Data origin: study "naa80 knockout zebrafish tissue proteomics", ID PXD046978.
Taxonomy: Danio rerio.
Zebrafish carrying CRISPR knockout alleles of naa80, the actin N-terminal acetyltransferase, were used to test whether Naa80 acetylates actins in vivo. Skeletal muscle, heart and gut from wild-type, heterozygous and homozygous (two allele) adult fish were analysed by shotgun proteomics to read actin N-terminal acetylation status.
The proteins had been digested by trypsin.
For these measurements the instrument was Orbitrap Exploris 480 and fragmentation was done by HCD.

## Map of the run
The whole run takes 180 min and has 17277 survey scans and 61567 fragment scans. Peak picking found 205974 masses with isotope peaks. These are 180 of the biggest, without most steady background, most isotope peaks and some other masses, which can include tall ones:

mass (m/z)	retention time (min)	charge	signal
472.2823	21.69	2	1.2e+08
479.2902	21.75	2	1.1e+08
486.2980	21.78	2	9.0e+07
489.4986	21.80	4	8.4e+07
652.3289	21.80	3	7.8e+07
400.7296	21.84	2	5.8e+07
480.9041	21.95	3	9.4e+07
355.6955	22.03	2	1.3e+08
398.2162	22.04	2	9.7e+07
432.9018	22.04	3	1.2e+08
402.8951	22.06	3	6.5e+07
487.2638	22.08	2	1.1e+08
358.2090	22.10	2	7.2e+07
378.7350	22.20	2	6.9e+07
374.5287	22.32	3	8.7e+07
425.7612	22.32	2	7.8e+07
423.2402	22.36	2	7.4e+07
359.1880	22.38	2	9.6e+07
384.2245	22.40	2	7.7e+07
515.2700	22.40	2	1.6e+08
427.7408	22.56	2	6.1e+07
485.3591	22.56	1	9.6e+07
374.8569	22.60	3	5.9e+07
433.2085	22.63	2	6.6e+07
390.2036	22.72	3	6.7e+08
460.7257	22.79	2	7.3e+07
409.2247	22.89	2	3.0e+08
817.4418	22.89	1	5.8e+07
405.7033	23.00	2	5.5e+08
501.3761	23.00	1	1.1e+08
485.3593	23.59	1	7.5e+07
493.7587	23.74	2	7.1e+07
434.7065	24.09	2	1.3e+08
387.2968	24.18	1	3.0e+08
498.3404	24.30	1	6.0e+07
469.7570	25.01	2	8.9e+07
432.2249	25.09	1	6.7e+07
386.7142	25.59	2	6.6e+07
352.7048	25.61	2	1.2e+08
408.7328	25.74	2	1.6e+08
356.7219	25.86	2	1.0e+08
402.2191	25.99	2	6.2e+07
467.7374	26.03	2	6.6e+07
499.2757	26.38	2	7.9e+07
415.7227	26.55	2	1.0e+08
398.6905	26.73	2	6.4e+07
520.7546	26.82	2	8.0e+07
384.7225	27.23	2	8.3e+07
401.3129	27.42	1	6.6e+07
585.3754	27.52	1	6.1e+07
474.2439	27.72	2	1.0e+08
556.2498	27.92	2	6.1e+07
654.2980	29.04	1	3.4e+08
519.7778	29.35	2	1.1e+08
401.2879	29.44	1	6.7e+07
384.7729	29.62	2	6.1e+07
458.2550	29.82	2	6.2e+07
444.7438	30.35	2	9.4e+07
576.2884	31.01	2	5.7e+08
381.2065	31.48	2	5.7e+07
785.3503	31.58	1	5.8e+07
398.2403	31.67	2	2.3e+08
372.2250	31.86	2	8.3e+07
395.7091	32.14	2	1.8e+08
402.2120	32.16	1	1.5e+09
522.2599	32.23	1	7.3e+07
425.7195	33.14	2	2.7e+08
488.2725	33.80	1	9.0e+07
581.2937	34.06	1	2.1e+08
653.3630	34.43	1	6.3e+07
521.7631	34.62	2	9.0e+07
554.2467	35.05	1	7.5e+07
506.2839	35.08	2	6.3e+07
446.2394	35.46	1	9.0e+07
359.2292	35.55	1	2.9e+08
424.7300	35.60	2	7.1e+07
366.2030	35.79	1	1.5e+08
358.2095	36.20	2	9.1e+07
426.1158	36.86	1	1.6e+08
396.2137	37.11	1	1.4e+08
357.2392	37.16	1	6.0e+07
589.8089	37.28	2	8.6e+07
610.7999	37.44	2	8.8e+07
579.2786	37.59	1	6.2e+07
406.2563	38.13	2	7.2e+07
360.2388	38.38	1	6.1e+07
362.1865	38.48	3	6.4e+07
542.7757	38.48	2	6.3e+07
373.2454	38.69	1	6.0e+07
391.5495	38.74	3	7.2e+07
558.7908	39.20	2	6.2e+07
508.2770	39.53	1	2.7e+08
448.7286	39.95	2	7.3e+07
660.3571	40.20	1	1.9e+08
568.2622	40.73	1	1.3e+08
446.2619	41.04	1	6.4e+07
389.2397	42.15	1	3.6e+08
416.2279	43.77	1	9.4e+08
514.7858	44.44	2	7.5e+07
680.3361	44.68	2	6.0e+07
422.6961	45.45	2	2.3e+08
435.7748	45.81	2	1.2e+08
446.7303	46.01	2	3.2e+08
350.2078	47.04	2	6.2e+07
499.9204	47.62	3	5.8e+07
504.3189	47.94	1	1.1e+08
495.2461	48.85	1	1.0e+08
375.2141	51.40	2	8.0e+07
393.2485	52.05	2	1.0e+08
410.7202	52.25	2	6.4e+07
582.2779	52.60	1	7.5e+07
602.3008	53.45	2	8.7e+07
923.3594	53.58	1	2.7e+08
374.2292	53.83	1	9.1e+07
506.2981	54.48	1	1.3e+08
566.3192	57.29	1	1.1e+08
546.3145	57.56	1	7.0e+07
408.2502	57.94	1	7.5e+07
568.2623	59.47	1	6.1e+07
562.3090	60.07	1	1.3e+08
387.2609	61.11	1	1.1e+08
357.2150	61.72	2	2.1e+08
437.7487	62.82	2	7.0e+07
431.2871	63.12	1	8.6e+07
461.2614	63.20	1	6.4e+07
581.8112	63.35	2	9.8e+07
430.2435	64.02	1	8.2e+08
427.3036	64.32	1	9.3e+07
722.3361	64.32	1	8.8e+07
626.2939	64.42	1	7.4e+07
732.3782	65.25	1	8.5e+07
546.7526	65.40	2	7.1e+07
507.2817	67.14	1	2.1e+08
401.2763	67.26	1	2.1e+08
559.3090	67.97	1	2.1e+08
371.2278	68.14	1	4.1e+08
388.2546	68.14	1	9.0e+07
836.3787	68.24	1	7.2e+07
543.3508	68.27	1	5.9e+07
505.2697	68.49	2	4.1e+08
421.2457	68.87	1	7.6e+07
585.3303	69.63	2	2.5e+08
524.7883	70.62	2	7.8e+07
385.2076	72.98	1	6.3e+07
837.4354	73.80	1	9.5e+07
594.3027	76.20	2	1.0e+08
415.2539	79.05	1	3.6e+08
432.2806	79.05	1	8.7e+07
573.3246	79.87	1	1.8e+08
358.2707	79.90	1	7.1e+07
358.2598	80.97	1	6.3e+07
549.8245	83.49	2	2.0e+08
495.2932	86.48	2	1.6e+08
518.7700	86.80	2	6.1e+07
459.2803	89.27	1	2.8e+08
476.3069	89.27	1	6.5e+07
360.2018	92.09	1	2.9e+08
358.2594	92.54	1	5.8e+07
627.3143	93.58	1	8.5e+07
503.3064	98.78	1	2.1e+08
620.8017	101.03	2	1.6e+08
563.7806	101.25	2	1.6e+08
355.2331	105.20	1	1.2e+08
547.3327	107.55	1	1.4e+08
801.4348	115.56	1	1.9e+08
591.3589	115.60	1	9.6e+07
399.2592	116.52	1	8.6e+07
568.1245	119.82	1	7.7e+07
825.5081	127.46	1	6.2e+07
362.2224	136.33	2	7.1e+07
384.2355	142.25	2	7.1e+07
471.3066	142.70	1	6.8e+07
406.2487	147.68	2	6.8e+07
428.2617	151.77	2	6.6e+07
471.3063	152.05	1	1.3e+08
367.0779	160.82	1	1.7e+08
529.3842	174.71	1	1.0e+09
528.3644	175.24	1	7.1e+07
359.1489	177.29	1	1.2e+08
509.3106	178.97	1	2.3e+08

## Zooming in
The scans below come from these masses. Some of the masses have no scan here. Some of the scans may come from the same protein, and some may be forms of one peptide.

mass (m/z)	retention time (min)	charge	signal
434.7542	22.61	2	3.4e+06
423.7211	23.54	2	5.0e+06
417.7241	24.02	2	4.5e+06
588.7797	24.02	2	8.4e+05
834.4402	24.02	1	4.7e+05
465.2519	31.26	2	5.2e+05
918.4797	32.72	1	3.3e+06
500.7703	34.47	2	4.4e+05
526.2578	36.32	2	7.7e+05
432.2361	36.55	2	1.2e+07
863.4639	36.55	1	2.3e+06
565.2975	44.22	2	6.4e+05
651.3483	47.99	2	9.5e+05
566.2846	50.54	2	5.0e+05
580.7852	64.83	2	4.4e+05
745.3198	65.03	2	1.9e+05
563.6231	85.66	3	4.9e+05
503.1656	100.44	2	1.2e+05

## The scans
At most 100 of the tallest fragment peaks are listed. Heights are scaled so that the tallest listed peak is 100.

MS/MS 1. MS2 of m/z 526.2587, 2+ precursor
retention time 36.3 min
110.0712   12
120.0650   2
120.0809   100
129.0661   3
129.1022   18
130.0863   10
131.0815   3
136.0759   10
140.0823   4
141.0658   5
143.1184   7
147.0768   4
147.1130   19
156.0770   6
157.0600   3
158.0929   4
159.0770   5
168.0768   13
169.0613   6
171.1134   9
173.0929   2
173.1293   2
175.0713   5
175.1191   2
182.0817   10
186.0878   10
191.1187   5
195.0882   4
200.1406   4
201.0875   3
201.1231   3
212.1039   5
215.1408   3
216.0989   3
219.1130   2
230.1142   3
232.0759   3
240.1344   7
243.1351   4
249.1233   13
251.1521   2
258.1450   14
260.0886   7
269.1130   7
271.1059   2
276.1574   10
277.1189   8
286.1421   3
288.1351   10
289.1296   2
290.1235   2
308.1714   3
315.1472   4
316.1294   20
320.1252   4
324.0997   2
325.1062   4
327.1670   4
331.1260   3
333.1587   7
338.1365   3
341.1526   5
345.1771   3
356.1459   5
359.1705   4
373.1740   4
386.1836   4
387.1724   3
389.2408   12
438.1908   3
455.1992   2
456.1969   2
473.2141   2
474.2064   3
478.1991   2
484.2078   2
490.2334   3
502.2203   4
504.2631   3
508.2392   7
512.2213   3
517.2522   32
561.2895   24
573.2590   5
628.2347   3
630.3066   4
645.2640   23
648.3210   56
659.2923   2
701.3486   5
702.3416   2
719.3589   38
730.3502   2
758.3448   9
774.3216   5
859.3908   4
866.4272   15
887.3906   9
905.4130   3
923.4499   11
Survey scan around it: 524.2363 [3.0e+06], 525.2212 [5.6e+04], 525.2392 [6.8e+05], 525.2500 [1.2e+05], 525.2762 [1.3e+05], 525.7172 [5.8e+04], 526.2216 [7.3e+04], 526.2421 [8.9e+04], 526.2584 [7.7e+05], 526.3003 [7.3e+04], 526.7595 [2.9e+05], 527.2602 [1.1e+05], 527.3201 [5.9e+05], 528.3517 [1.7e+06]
Assigned peaks: imm F (120.08), y6 (648.32), y7 (719.36), precursor-H2O²⁺ (517.25), y5 (561.29), b7-H2O (645.26), b3-NH3 (316.13), y1 (147.11), y1-H2O (129.10), y8 (866.43), y2-H2O (258.15), b2-H2O (168.08), y3 (389.24), y9 (923.45), y2 (276.16), y1-NH3 (130.09), b2 (186.09), b8-H2O (758.34), b9-H2O (887.39), b3 (333.16), SGD internal (260.09), b2-NH3 (169.06), AS-H2O internal (141.07), FA-CO internal (191.12), y7-H2O (701.35), AS internal (159.08), a2 (158.09), b4-H2O (386.18), b3-H2O (315.15), LE internal (243.14), y6-H2O (630.31), SGDL internal (373.17), y4 (504.26), AS-CO internal (131.08), GDL internal (286.14), LE-CO internal (215.14), ASGD internal (331.13), ASG internal (216.10), FA internal (219.11), b5-H2O (473.21)
Sequence: QGFASGDLEK
Probability: 0.99

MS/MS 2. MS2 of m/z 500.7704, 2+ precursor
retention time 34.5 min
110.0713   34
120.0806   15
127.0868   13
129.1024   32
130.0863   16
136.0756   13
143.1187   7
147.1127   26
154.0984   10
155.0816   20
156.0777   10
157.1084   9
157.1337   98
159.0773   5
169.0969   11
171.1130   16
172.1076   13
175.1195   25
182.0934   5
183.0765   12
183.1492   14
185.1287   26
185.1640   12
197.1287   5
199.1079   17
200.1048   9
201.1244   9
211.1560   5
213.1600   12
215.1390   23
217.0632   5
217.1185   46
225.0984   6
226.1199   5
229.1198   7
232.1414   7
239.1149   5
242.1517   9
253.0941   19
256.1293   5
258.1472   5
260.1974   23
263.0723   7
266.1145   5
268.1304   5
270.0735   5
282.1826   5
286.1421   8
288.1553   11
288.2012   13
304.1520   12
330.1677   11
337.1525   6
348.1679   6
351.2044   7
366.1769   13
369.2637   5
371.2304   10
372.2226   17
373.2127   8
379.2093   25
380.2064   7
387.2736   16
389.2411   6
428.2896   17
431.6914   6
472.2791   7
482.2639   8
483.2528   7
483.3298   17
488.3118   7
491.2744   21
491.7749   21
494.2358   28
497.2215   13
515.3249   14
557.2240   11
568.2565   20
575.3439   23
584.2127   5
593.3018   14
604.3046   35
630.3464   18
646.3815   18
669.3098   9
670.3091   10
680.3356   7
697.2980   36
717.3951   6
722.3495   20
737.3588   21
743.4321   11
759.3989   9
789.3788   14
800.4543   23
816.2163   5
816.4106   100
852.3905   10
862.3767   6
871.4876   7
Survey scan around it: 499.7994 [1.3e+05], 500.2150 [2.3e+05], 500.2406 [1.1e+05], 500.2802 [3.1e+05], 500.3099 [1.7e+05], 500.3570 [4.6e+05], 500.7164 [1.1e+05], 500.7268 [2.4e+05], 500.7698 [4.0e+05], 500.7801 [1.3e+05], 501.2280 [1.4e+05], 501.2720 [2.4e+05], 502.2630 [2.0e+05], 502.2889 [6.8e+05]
Assigned peaks: y8 (816.41), a2 (157.13), y1-H2O (129.10), b2 (185.13), y1 (147.11), y2 (260.20), y6 (630.35), y4 (428.29), y1-NH3 (130.09), y5 (515.32), b7 (670.31), y7 (759.40), b3 (242.15), SPA internal (256.13), PAI internal (282.18)
Sequence: ALGEDSPAIK
Probability: 0.99

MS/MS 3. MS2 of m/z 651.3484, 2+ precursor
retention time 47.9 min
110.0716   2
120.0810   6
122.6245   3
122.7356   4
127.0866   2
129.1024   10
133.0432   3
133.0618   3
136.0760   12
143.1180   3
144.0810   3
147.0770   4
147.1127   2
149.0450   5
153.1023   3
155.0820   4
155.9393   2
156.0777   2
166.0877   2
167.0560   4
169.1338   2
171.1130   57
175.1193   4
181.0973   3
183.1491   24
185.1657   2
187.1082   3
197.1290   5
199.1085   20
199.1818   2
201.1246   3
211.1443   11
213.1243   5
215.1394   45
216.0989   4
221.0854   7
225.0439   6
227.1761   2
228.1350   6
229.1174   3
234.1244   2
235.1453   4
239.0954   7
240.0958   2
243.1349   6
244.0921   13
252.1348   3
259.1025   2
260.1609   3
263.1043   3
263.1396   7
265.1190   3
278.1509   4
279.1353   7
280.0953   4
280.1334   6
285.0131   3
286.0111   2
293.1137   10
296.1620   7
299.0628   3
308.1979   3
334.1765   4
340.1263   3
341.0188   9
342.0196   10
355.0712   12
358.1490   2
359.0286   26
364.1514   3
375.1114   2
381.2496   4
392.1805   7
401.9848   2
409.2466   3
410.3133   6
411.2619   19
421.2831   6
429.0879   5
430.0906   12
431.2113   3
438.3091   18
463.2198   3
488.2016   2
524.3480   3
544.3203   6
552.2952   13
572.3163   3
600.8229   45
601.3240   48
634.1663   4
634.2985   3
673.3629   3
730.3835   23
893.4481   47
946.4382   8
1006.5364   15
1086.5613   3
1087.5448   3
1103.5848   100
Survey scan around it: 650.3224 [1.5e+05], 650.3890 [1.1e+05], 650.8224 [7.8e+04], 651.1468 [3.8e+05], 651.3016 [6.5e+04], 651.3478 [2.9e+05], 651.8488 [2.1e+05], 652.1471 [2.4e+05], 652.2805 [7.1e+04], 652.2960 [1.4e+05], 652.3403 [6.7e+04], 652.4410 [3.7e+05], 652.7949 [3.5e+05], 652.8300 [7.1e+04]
Assigned peaks: y9 (1103.58), a2 (171.11), y10²⁺+i (601.32), y7 (893.45), y10²⁺ (600.82), PI-CO internal (183.15), y6 (730.38), b2 (199.11), y8 (1006.54), y9²⁺ (552.30), imm Y (136.08), PI internal (211.14), b3 (296.16), y4 (544.32), b3-H2O (278.15), IYG internal (334.18), y1 (175.12), a4 (381.25), IYGE internal (463.22), y5 (673.36), b2-H2O (181.10), b5 (572.32), b4 (409.25), y9-NH3 (1086.56), PPI internal (308.20)
Sequence: TPPIYGEQQIR
Probability: 0.99

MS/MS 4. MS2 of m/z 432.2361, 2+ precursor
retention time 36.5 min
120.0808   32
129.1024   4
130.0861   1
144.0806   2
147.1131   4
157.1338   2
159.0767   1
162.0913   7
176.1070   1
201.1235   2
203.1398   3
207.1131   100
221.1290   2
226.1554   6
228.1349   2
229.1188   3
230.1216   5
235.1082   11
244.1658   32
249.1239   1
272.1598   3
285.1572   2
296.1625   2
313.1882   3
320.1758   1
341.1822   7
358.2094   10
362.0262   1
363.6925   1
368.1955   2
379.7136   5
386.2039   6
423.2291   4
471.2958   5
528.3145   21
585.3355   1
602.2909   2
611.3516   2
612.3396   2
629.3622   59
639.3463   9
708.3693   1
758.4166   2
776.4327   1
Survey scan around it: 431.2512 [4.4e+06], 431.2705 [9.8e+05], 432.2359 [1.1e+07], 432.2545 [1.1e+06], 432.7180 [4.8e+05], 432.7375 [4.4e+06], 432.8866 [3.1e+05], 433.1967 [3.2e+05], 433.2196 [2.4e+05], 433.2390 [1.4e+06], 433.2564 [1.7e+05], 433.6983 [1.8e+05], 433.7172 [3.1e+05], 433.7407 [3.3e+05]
Assigned peaks: a2 (207.11), y6 (629.36), imm F (120.08), y2 (244.17), y5 (528.31), b2 (235.11), y3 (358.21), y3-NH3 (341.18), TGLN internal (386.20), y2-H2O (226.16), y7-H2O²⁺ (379.71), y4 (471.30), precursor-H2O²⁺ (423.23), y1 (147.11), y1-H2O (129.10), TGL internal (272.16), y6-NH3 (612.34), y6-H2O (611.35), FT-CO internal (221.13), LN internal (228.13), y7-H2O (758.42), b6-H2O (602.29), GLN internal (285.16), TG internal (159.08), y7 (776.43), y1-NH3 (130.09), FT internal (249.12)
Sequence: SFTGLNPK
Probability: 0.99

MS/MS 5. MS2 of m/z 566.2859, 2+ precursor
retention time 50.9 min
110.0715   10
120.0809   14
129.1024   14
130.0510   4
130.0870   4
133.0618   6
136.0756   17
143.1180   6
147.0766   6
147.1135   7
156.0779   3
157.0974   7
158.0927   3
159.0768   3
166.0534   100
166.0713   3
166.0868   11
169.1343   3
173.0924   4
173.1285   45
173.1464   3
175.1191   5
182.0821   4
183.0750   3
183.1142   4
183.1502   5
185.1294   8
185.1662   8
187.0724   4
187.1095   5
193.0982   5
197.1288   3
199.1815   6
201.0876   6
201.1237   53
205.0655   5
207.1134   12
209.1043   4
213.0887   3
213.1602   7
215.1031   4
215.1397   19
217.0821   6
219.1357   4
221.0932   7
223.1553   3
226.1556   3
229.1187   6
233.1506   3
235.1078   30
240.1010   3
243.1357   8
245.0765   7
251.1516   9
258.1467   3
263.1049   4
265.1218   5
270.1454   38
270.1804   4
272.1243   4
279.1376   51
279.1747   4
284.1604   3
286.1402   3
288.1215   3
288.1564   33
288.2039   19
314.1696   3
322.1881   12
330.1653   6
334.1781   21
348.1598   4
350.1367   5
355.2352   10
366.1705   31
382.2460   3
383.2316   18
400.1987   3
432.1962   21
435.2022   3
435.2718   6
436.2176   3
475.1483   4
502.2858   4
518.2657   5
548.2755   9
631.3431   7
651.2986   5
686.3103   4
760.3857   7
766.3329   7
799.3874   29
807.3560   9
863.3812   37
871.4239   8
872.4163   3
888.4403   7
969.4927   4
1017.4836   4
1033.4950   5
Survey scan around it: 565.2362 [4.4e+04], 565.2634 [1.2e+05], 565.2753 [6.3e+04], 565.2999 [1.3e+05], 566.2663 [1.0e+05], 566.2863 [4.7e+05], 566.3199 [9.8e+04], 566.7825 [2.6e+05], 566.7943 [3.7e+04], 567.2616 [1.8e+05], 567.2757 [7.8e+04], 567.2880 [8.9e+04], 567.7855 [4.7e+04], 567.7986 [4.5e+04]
Assigned peaks: a2 (215.14), y2 (288.20), b2 (243.14), y7-NH3 (871.42), y6 (760.39), y7 (888.44), y5 (631.34), y1 (175.12), y4 (518.27), y8 (1017.48), y7-NH3²⁺ (436.22), y1-NH3 (158.09)
Sequence: LEQEIDDLR as its M+1 isotope
Probability: 0.85

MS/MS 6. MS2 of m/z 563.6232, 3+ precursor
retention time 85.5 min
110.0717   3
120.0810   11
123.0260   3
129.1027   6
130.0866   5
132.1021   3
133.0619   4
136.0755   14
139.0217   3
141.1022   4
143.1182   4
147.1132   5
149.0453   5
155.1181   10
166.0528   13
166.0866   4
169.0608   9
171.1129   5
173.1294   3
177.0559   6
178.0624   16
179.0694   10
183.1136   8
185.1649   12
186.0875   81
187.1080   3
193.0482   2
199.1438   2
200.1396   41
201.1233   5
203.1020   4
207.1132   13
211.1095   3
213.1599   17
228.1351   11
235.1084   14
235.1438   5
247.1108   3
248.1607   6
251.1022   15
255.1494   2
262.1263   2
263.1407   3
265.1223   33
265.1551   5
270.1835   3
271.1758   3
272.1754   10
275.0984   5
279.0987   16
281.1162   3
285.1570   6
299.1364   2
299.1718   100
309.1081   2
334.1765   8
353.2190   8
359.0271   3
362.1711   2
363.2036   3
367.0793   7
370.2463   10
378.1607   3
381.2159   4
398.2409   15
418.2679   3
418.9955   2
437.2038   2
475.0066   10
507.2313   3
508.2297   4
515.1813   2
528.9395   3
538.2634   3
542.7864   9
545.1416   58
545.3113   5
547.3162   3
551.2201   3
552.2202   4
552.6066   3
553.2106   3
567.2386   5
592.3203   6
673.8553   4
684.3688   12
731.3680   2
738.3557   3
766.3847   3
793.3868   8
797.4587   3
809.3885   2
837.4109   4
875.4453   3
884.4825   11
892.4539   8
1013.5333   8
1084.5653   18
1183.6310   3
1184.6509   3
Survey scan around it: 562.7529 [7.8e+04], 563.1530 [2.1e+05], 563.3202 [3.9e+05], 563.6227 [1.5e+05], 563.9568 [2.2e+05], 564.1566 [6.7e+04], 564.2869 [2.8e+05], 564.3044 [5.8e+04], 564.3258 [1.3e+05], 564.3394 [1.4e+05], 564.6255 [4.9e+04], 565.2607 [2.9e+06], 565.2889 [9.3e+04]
Assigned peaks: a2 (200.14), y10 (1084.57), imm Y (136.08), y6 (684.37), y8 (884.48), b2 (228.14), y10²⁺ (542.79), y9 (1013.53), y6-NH3²⁺ (334.18), y2 (248.16), y11²⁺ (592.32), y1-H2O (129.10), y1 (147.11), y4-NH3²⁺ (201.12), y5-H2O²⁺ (265.16), y1-NH3 (130.09), y12²⁺ (673.86), imm H (110.07), y4 (418.27), b2-NH3 (211.11), y5 (547.32), y11 (1183.63), y7 (797.46), y13²⁺ (731.37)
Sequence: NIDYVAESIHEAVTK
Probability: 0.99

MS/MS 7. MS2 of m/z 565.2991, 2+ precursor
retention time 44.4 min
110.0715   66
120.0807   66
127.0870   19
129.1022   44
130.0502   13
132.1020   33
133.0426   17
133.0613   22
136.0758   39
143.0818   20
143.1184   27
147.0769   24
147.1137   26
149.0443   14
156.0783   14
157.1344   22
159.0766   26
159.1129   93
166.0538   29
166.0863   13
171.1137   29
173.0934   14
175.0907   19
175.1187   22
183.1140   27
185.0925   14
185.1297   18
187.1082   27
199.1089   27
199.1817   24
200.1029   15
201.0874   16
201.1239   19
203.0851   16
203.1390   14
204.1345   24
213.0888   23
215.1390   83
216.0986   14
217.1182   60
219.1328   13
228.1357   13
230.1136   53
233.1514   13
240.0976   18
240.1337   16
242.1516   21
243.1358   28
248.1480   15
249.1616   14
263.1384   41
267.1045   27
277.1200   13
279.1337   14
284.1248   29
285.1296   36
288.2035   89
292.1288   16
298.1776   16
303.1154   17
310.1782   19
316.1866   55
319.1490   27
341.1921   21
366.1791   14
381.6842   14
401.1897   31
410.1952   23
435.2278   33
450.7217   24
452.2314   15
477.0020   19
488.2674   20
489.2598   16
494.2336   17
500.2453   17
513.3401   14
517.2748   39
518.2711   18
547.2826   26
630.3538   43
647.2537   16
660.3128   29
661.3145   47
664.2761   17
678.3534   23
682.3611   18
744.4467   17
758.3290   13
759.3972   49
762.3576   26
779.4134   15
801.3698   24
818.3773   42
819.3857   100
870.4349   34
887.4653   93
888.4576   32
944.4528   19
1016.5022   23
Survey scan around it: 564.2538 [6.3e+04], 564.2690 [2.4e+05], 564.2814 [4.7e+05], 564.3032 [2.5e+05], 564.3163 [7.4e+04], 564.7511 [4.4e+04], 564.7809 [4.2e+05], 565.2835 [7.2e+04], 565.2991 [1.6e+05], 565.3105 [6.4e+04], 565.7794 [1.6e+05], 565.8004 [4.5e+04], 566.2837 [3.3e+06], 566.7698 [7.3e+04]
Assigned peaks: y7 (887.47), y2 (288.20), a2 (215.14), y6 (759.40), y5 (630.35), y4 (517.27), y7-NH3 (870.43), y7-H2O²⁺ (435.23), b2 (243.14), y8 (1016.50), y1 (175.12), y4-NH3 (500.25)
Sequence: LEQEINDLR
Probability: 0.95

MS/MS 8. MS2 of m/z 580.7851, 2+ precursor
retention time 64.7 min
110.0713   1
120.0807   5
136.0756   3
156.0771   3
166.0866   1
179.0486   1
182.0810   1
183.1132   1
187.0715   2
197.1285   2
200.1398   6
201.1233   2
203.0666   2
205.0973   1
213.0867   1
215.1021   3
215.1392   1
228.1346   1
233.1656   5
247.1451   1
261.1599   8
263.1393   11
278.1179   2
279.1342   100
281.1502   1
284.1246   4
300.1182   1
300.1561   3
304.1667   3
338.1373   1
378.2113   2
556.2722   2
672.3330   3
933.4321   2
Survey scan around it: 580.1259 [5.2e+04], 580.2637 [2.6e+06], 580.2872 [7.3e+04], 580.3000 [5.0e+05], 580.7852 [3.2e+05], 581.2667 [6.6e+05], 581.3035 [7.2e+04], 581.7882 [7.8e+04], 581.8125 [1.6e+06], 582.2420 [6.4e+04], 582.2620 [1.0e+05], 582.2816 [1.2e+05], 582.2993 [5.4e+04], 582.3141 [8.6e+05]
Assigned peaks: a2 (200.14), imm Y (136.08), y1 (156.08), y8 (933.43), y5 (556.27), imm H (110.07), b2 (228.13)
Sequence: NIDYVAESIH
Probability: 0.45

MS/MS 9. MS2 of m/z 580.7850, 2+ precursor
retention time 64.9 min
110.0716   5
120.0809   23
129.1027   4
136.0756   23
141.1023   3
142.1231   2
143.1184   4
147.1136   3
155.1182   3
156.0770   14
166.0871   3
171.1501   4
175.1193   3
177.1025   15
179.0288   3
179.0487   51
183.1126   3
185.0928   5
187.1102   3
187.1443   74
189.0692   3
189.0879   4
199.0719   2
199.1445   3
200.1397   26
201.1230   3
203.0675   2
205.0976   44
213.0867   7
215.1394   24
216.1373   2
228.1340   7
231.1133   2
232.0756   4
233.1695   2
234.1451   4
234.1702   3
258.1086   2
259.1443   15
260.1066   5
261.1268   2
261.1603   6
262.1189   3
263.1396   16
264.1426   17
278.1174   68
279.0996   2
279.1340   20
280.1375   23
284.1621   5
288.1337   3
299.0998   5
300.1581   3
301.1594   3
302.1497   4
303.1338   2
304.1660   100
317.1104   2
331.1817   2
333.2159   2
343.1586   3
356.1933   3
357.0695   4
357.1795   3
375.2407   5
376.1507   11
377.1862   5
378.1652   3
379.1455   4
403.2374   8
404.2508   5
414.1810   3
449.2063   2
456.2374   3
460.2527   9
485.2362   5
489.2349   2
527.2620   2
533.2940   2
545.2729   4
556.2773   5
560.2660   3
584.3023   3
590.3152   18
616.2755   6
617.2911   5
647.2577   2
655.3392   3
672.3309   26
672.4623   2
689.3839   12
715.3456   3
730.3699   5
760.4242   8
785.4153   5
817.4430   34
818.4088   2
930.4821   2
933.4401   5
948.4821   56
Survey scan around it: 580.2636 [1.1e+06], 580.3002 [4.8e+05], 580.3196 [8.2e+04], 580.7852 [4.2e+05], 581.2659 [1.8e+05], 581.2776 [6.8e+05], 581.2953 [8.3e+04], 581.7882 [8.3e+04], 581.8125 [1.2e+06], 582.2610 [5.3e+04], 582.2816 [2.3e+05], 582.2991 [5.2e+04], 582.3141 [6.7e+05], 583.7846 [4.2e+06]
Against scan 6, this peptide measures about 528.29 Da lighter. The peaks in common include scan 6's b2. Shifted by that mass: scan 6's y6 to 156.08 (y1 here), y8 to 356.19 (y3 here), y9 to 485.24 (y4 here), y10 to 556.28 (y5 here), y11 to 655.34 (y6 here).
Assigned peaks: a2 (200.14), imm Y (136.08), y1 (156.08), b2 (228.13), y8 (933.44), imm H (110.07), y4 (485.24), y5 (556.28), y3 (356.19), y6 (655.34), b3 (343.16), y7 (818.41)
Sequence: NIDYVAESIH
Probability: 0.75

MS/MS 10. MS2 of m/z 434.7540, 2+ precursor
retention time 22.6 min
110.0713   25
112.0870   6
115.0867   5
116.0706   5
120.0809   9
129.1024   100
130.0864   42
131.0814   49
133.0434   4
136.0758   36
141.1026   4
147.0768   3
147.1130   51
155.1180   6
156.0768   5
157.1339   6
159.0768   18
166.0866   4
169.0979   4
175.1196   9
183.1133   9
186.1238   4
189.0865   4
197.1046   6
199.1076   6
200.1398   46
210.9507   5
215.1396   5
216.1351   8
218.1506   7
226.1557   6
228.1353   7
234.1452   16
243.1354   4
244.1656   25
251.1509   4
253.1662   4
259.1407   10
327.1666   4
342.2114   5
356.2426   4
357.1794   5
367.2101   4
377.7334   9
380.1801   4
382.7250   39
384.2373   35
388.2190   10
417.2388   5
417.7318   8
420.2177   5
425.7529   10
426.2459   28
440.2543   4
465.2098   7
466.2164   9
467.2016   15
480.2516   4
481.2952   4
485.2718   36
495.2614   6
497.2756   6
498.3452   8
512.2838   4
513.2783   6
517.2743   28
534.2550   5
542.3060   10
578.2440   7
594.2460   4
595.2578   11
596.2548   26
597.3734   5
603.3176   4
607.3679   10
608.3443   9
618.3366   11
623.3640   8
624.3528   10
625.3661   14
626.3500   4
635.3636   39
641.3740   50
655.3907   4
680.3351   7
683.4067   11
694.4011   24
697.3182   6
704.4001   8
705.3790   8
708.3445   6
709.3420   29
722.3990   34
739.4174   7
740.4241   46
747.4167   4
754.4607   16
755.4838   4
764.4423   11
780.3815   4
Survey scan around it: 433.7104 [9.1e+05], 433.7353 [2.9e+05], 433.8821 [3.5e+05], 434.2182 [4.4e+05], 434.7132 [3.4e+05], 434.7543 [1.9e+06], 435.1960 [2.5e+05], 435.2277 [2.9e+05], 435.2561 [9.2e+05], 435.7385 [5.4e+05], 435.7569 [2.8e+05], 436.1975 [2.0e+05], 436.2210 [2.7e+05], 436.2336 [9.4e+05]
Assigned peaks: y1-H2O (129.10), y1 (147.11), y6 (641.37), a2 (200.14), y1-NH3 (130.09), b6 (635.36), y5 (485.27), b3 (384.24), b7 (722.40), precursor-NH3²⁺ (426.25), a7 (694.40), y2 (234.15), y7 (754.46), b6-NH3 (618.34), y6-NH3 (624.35), a6 (607.37), y4 (388.22), precursor-H2O²⁺ (425.75), y7²⁺ (377.73), y6-H2O (623.36), y2-H2O (216.14), b7-NH3 (705.38), b2 (228.14), imm R-NH3 (112.09), b3-NH3 (367.21), a3 (356.24), b4 (481.30)
Sequence: NLRPPGSK
Probability: 0.99

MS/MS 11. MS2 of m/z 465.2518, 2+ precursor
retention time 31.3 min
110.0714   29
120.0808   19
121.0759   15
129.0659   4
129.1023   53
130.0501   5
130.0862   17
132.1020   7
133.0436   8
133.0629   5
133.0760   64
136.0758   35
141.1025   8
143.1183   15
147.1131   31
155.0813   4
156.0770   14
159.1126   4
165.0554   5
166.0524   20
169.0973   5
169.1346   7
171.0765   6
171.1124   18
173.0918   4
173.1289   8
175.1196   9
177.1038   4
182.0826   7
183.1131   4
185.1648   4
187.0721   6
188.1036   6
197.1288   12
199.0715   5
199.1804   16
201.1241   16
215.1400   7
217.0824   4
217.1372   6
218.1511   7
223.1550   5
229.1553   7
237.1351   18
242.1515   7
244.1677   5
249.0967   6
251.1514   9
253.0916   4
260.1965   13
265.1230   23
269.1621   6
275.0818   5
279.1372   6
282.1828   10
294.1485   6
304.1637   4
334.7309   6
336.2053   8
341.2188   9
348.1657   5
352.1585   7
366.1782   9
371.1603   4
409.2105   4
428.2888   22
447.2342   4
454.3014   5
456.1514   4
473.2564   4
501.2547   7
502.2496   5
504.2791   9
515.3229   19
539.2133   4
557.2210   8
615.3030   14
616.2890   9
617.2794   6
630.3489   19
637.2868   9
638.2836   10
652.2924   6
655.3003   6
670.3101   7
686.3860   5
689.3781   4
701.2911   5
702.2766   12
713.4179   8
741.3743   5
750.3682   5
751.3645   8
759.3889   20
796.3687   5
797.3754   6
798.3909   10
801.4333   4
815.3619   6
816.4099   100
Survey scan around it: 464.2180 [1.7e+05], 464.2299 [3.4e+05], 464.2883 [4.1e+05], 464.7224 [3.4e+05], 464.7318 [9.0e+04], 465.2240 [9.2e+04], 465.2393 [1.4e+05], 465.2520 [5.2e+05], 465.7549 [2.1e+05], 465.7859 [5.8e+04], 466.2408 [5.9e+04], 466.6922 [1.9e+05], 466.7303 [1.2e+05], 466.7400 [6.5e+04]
Compared with scan 2, this peptide measures about 71.04 Da lighter. Shared peaks include that scan's y1, y2, y4, y5, y6, y7 and y8. Shifted by that mass: scan 2's b3 to 171.11 (b2 here).
Assigned peaks: y8 (816.41), y1-H2O (129.10), y1 (147.11), y4 (428.29), y7 (759.39), y6 (630.35), y5 (515.32), b2 (171.11), y1-NH3 (130.09), a2 (143.12), y2 (260.20), PAI internal (282.18), y8-H2O (798.39), b7 (670.31), b7-H2O (652.29), y7-H2O (741.37)
Sequence: LGEDSPAIK
Probability: 0.99

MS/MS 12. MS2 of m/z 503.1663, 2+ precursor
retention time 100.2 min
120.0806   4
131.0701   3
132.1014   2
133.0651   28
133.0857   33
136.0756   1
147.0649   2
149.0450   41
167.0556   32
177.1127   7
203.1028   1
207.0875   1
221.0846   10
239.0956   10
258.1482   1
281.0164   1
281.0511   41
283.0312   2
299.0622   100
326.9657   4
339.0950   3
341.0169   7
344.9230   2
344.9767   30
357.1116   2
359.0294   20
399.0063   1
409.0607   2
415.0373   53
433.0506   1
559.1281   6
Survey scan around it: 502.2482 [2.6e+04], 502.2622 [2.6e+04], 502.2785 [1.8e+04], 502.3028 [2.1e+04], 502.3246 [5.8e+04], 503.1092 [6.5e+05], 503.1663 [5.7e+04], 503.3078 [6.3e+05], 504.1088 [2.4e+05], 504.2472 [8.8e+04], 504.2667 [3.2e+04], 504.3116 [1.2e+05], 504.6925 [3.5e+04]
Assigned peaks: nothing assigned
Sequence: no reliable match

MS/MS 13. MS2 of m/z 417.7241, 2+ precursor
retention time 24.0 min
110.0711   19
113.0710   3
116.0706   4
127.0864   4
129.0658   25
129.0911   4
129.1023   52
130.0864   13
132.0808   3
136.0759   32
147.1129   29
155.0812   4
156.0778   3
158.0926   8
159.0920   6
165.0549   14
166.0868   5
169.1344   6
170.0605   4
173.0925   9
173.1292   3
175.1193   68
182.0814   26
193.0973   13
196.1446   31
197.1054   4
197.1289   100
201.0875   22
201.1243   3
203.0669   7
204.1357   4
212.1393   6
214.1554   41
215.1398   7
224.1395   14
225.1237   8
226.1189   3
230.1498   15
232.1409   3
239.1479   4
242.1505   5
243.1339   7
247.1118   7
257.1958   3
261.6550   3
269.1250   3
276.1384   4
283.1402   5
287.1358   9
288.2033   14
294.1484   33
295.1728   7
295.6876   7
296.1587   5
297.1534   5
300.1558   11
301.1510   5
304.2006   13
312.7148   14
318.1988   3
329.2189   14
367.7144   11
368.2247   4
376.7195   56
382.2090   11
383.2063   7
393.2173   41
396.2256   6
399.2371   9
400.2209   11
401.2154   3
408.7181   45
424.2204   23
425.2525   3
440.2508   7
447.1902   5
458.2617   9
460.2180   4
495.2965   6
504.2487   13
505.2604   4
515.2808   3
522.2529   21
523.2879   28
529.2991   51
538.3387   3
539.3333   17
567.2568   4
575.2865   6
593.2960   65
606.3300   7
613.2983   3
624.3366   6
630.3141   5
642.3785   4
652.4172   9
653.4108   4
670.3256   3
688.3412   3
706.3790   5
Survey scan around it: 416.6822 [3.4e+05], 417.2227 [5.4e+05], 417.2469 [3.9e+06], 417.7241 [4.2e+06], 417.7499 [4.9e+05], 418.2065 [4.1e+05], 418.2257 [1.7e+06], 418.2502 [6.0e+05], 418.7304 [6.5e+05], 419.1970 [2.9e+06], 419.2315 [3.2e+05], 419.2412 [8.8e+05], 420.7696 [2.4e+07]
Assigned peaks: y5 (593.30), y1-H2O (129.10), y5-CH4SO (529.30), precursor-H2O²⁺ (408.72), y3 (393.22), a2 (214.16), y2 (294.15), y1 (147.11), b5-H2O (523.29), b4-H2O (424.22), y2-CH4SO (230.15), b2-H2O (224.14), y3-CH4SO (329.22), y1-NH3 (130.09), y4-H2O (504.25), AEV internal (300.16), y4-CH4SO (458.26), b2-NH3 (225.12), b3-H2O (295.17), b6-CH4SO (624.34), y5-H2O (575.29), y6 (706.38), b2 (242.15), AEVM[+15.9949] internal (447.19), y5²⁺ (297.15), b3-NH3 (296.16), y2-H2O (276.14), y6-CH4SO (642.38), b6-H2O (670.33), b6 (688.34)
Sequence: QIAEVM[+15.9949]K
Probability: 0.95

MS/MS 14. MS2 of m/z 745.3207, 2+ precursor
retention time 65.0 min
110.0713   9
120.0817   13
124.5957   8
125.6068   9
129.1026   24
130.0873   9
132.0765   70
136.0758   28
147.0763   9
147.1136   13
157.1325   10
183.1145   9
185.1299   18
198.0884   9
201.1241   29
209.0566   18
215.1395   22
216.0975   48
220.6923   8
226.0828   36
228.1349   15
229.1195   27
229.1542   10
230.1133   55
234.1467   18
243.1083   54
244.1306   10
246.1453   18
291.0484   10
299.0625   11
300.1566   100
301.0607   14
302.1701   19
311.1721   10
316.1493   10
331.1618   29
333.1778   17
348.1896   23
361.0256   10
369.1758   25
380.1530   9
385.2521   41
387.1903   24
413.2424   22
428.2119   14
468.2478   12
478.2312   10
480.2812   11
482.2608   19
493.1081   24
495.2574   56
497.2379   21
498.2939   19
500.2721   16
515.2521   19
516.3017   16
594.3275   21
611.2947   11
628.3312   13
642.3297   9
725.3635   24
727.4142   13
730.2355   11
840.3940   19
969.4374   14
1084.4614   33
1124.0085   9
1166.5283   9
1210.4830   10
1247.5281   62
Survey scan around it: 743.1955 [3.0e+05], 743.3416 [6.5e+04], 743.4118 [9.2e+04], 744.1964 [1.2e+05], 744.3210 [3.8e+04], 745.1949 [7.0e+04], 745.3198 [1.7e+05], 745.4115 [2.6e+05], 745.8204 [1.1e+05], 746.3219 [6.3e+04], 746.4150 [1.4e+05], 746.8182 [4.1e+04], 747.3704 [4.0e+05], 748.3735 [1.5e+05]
Assigned peaks: y10 (1247.53), y4 (495.26), b2 (243.11), b2-NH3 (226.08), y9 (1084.46), y3-NH3 (331.16), imm Y (136.08), y1-H2O (129.10), y6 (725.36), y3 (348.19), y5 (594.33), y7 (840.39), y2 (234.15), y8 (969.44), y1 (147.11), imm F (120.08), y4-NH3 (478.23), y1-NH3 (130.09)
Sequence: NQYDEDMVFNSK
Probability: 0.99

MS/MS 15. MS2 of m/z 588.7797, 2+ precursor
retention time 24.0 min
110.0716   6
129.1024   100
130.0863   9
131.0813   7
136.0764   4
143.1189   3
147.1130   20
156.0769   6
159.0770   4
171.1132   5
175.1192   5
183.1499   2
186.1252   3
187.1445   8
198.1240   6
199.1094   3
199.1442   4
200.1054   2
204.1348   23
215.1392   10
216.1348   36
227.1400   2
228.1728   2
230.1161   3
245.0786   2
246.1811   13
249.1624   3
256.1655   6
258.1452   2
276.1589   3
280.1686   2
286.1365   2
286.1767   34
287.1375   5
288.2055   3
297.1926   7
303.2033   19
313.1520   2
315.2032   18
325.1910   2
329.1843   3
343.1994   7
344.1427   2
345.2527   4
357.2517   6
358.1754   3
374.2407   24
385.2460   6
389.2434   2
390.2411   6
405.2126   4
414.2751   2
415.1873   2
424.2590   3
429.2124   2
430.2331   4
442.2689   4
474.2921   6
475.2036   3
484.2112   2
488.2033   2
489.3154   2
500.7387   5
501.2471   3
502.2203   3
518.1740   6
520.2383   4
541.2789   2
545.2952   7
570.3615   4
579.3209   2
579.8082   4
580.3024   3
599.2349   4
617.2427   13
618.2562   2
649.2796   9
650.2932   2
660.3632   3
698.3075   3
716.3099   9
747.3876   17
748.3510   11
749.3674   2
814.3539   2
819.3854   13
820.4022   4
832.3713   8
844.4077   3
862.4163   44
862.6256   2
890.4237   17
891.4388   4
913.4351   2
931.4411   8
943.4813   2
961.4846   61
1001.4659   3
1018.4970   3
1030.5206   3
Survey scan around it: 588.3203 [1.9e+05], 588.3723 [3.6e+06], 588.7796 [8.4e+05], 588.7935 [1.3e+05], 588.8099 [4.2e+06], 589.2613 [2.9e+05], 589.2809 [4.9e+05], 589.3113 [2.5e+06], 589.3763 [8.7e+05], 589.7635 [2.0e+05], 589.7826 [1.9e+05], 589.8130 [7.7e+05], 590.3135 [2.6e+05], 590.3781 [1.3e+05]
Assigned peaks: y8 (890.42), y7 (819.39), y6 (748.35), y5 (649.28), a2 (131.08), y9-H2O²⁺ (500.74), b3 (287.14), y1 (175.12), y4 (520.24), b2 (159.08), y3 (405.21), y9 (1018.50), y9-NH3 (1001.47), b4 (358.18), y4-H2O (502.22), b5 (429.21)
Sequence: SAQAAVEDTER
Probability: 0.90

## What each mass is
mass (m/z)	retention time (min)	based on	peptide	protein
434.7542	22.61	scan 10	NLRPPGSK	tecrb
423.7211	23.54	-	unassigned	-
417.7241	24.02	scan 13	QIAEVM[+15.9949]K	got1
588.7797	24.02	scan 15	SAQAAVEDTER	ftr13
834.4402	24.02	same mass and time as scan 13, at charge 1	QIAEVM[+15.9949]K	got1
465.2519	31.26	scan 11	LGEDSPAIK	got1
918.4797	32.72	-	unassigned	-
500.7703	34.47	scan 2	ALGEDSPAIK	got1
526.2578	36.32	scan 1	QGFASGDLEK	got1
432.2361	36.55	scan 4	SFTGLNPK	got1
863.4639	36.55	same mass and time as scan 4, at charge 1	SFTGLNPK	got1
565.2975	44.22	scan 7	LEQEINDLR	a variant or close relative of ftr13
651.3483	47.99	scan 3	TPPIYGEQQIR	tecrb
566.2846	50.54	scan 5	LEQEIDDLR as its M+1 isotope	ftr13
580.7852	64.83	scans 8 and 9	NIDYVAESIH (uncertain)	got1, if the peptide is right
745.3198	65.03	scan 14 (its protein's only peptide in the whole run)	NQYDEDMVFNSK	mxf (rests on one peptide)
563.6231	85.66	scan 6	NIDYVAESIHEAVTK	got1
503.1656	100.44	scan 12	unassigned	-

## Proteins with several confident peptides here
- Scans 1, 2, 4, 6, 11 and 13: 6 peptides of Aspartate aminotransferase (got1, Q7ZUW8). These scans cover residues 85-94, 205-211, 224-233, 359-366 and 394-408 of its 410 residues. Scans 8 and 9 may belong here too.
- Scans 3 and 10: 2 peptides of Very-long-chain enoyl-CoA reductase (tecrb, A0A8M9QLQ8). These scans cover residues 225-235 and 257-264 of its 348 residues.
- Scans 5, 7 and 15: 3 peptides of E3 ubiquitin/ISG15 ligase TRIM25 (ftr13, A0A8N7UVE5) or of its close relatives.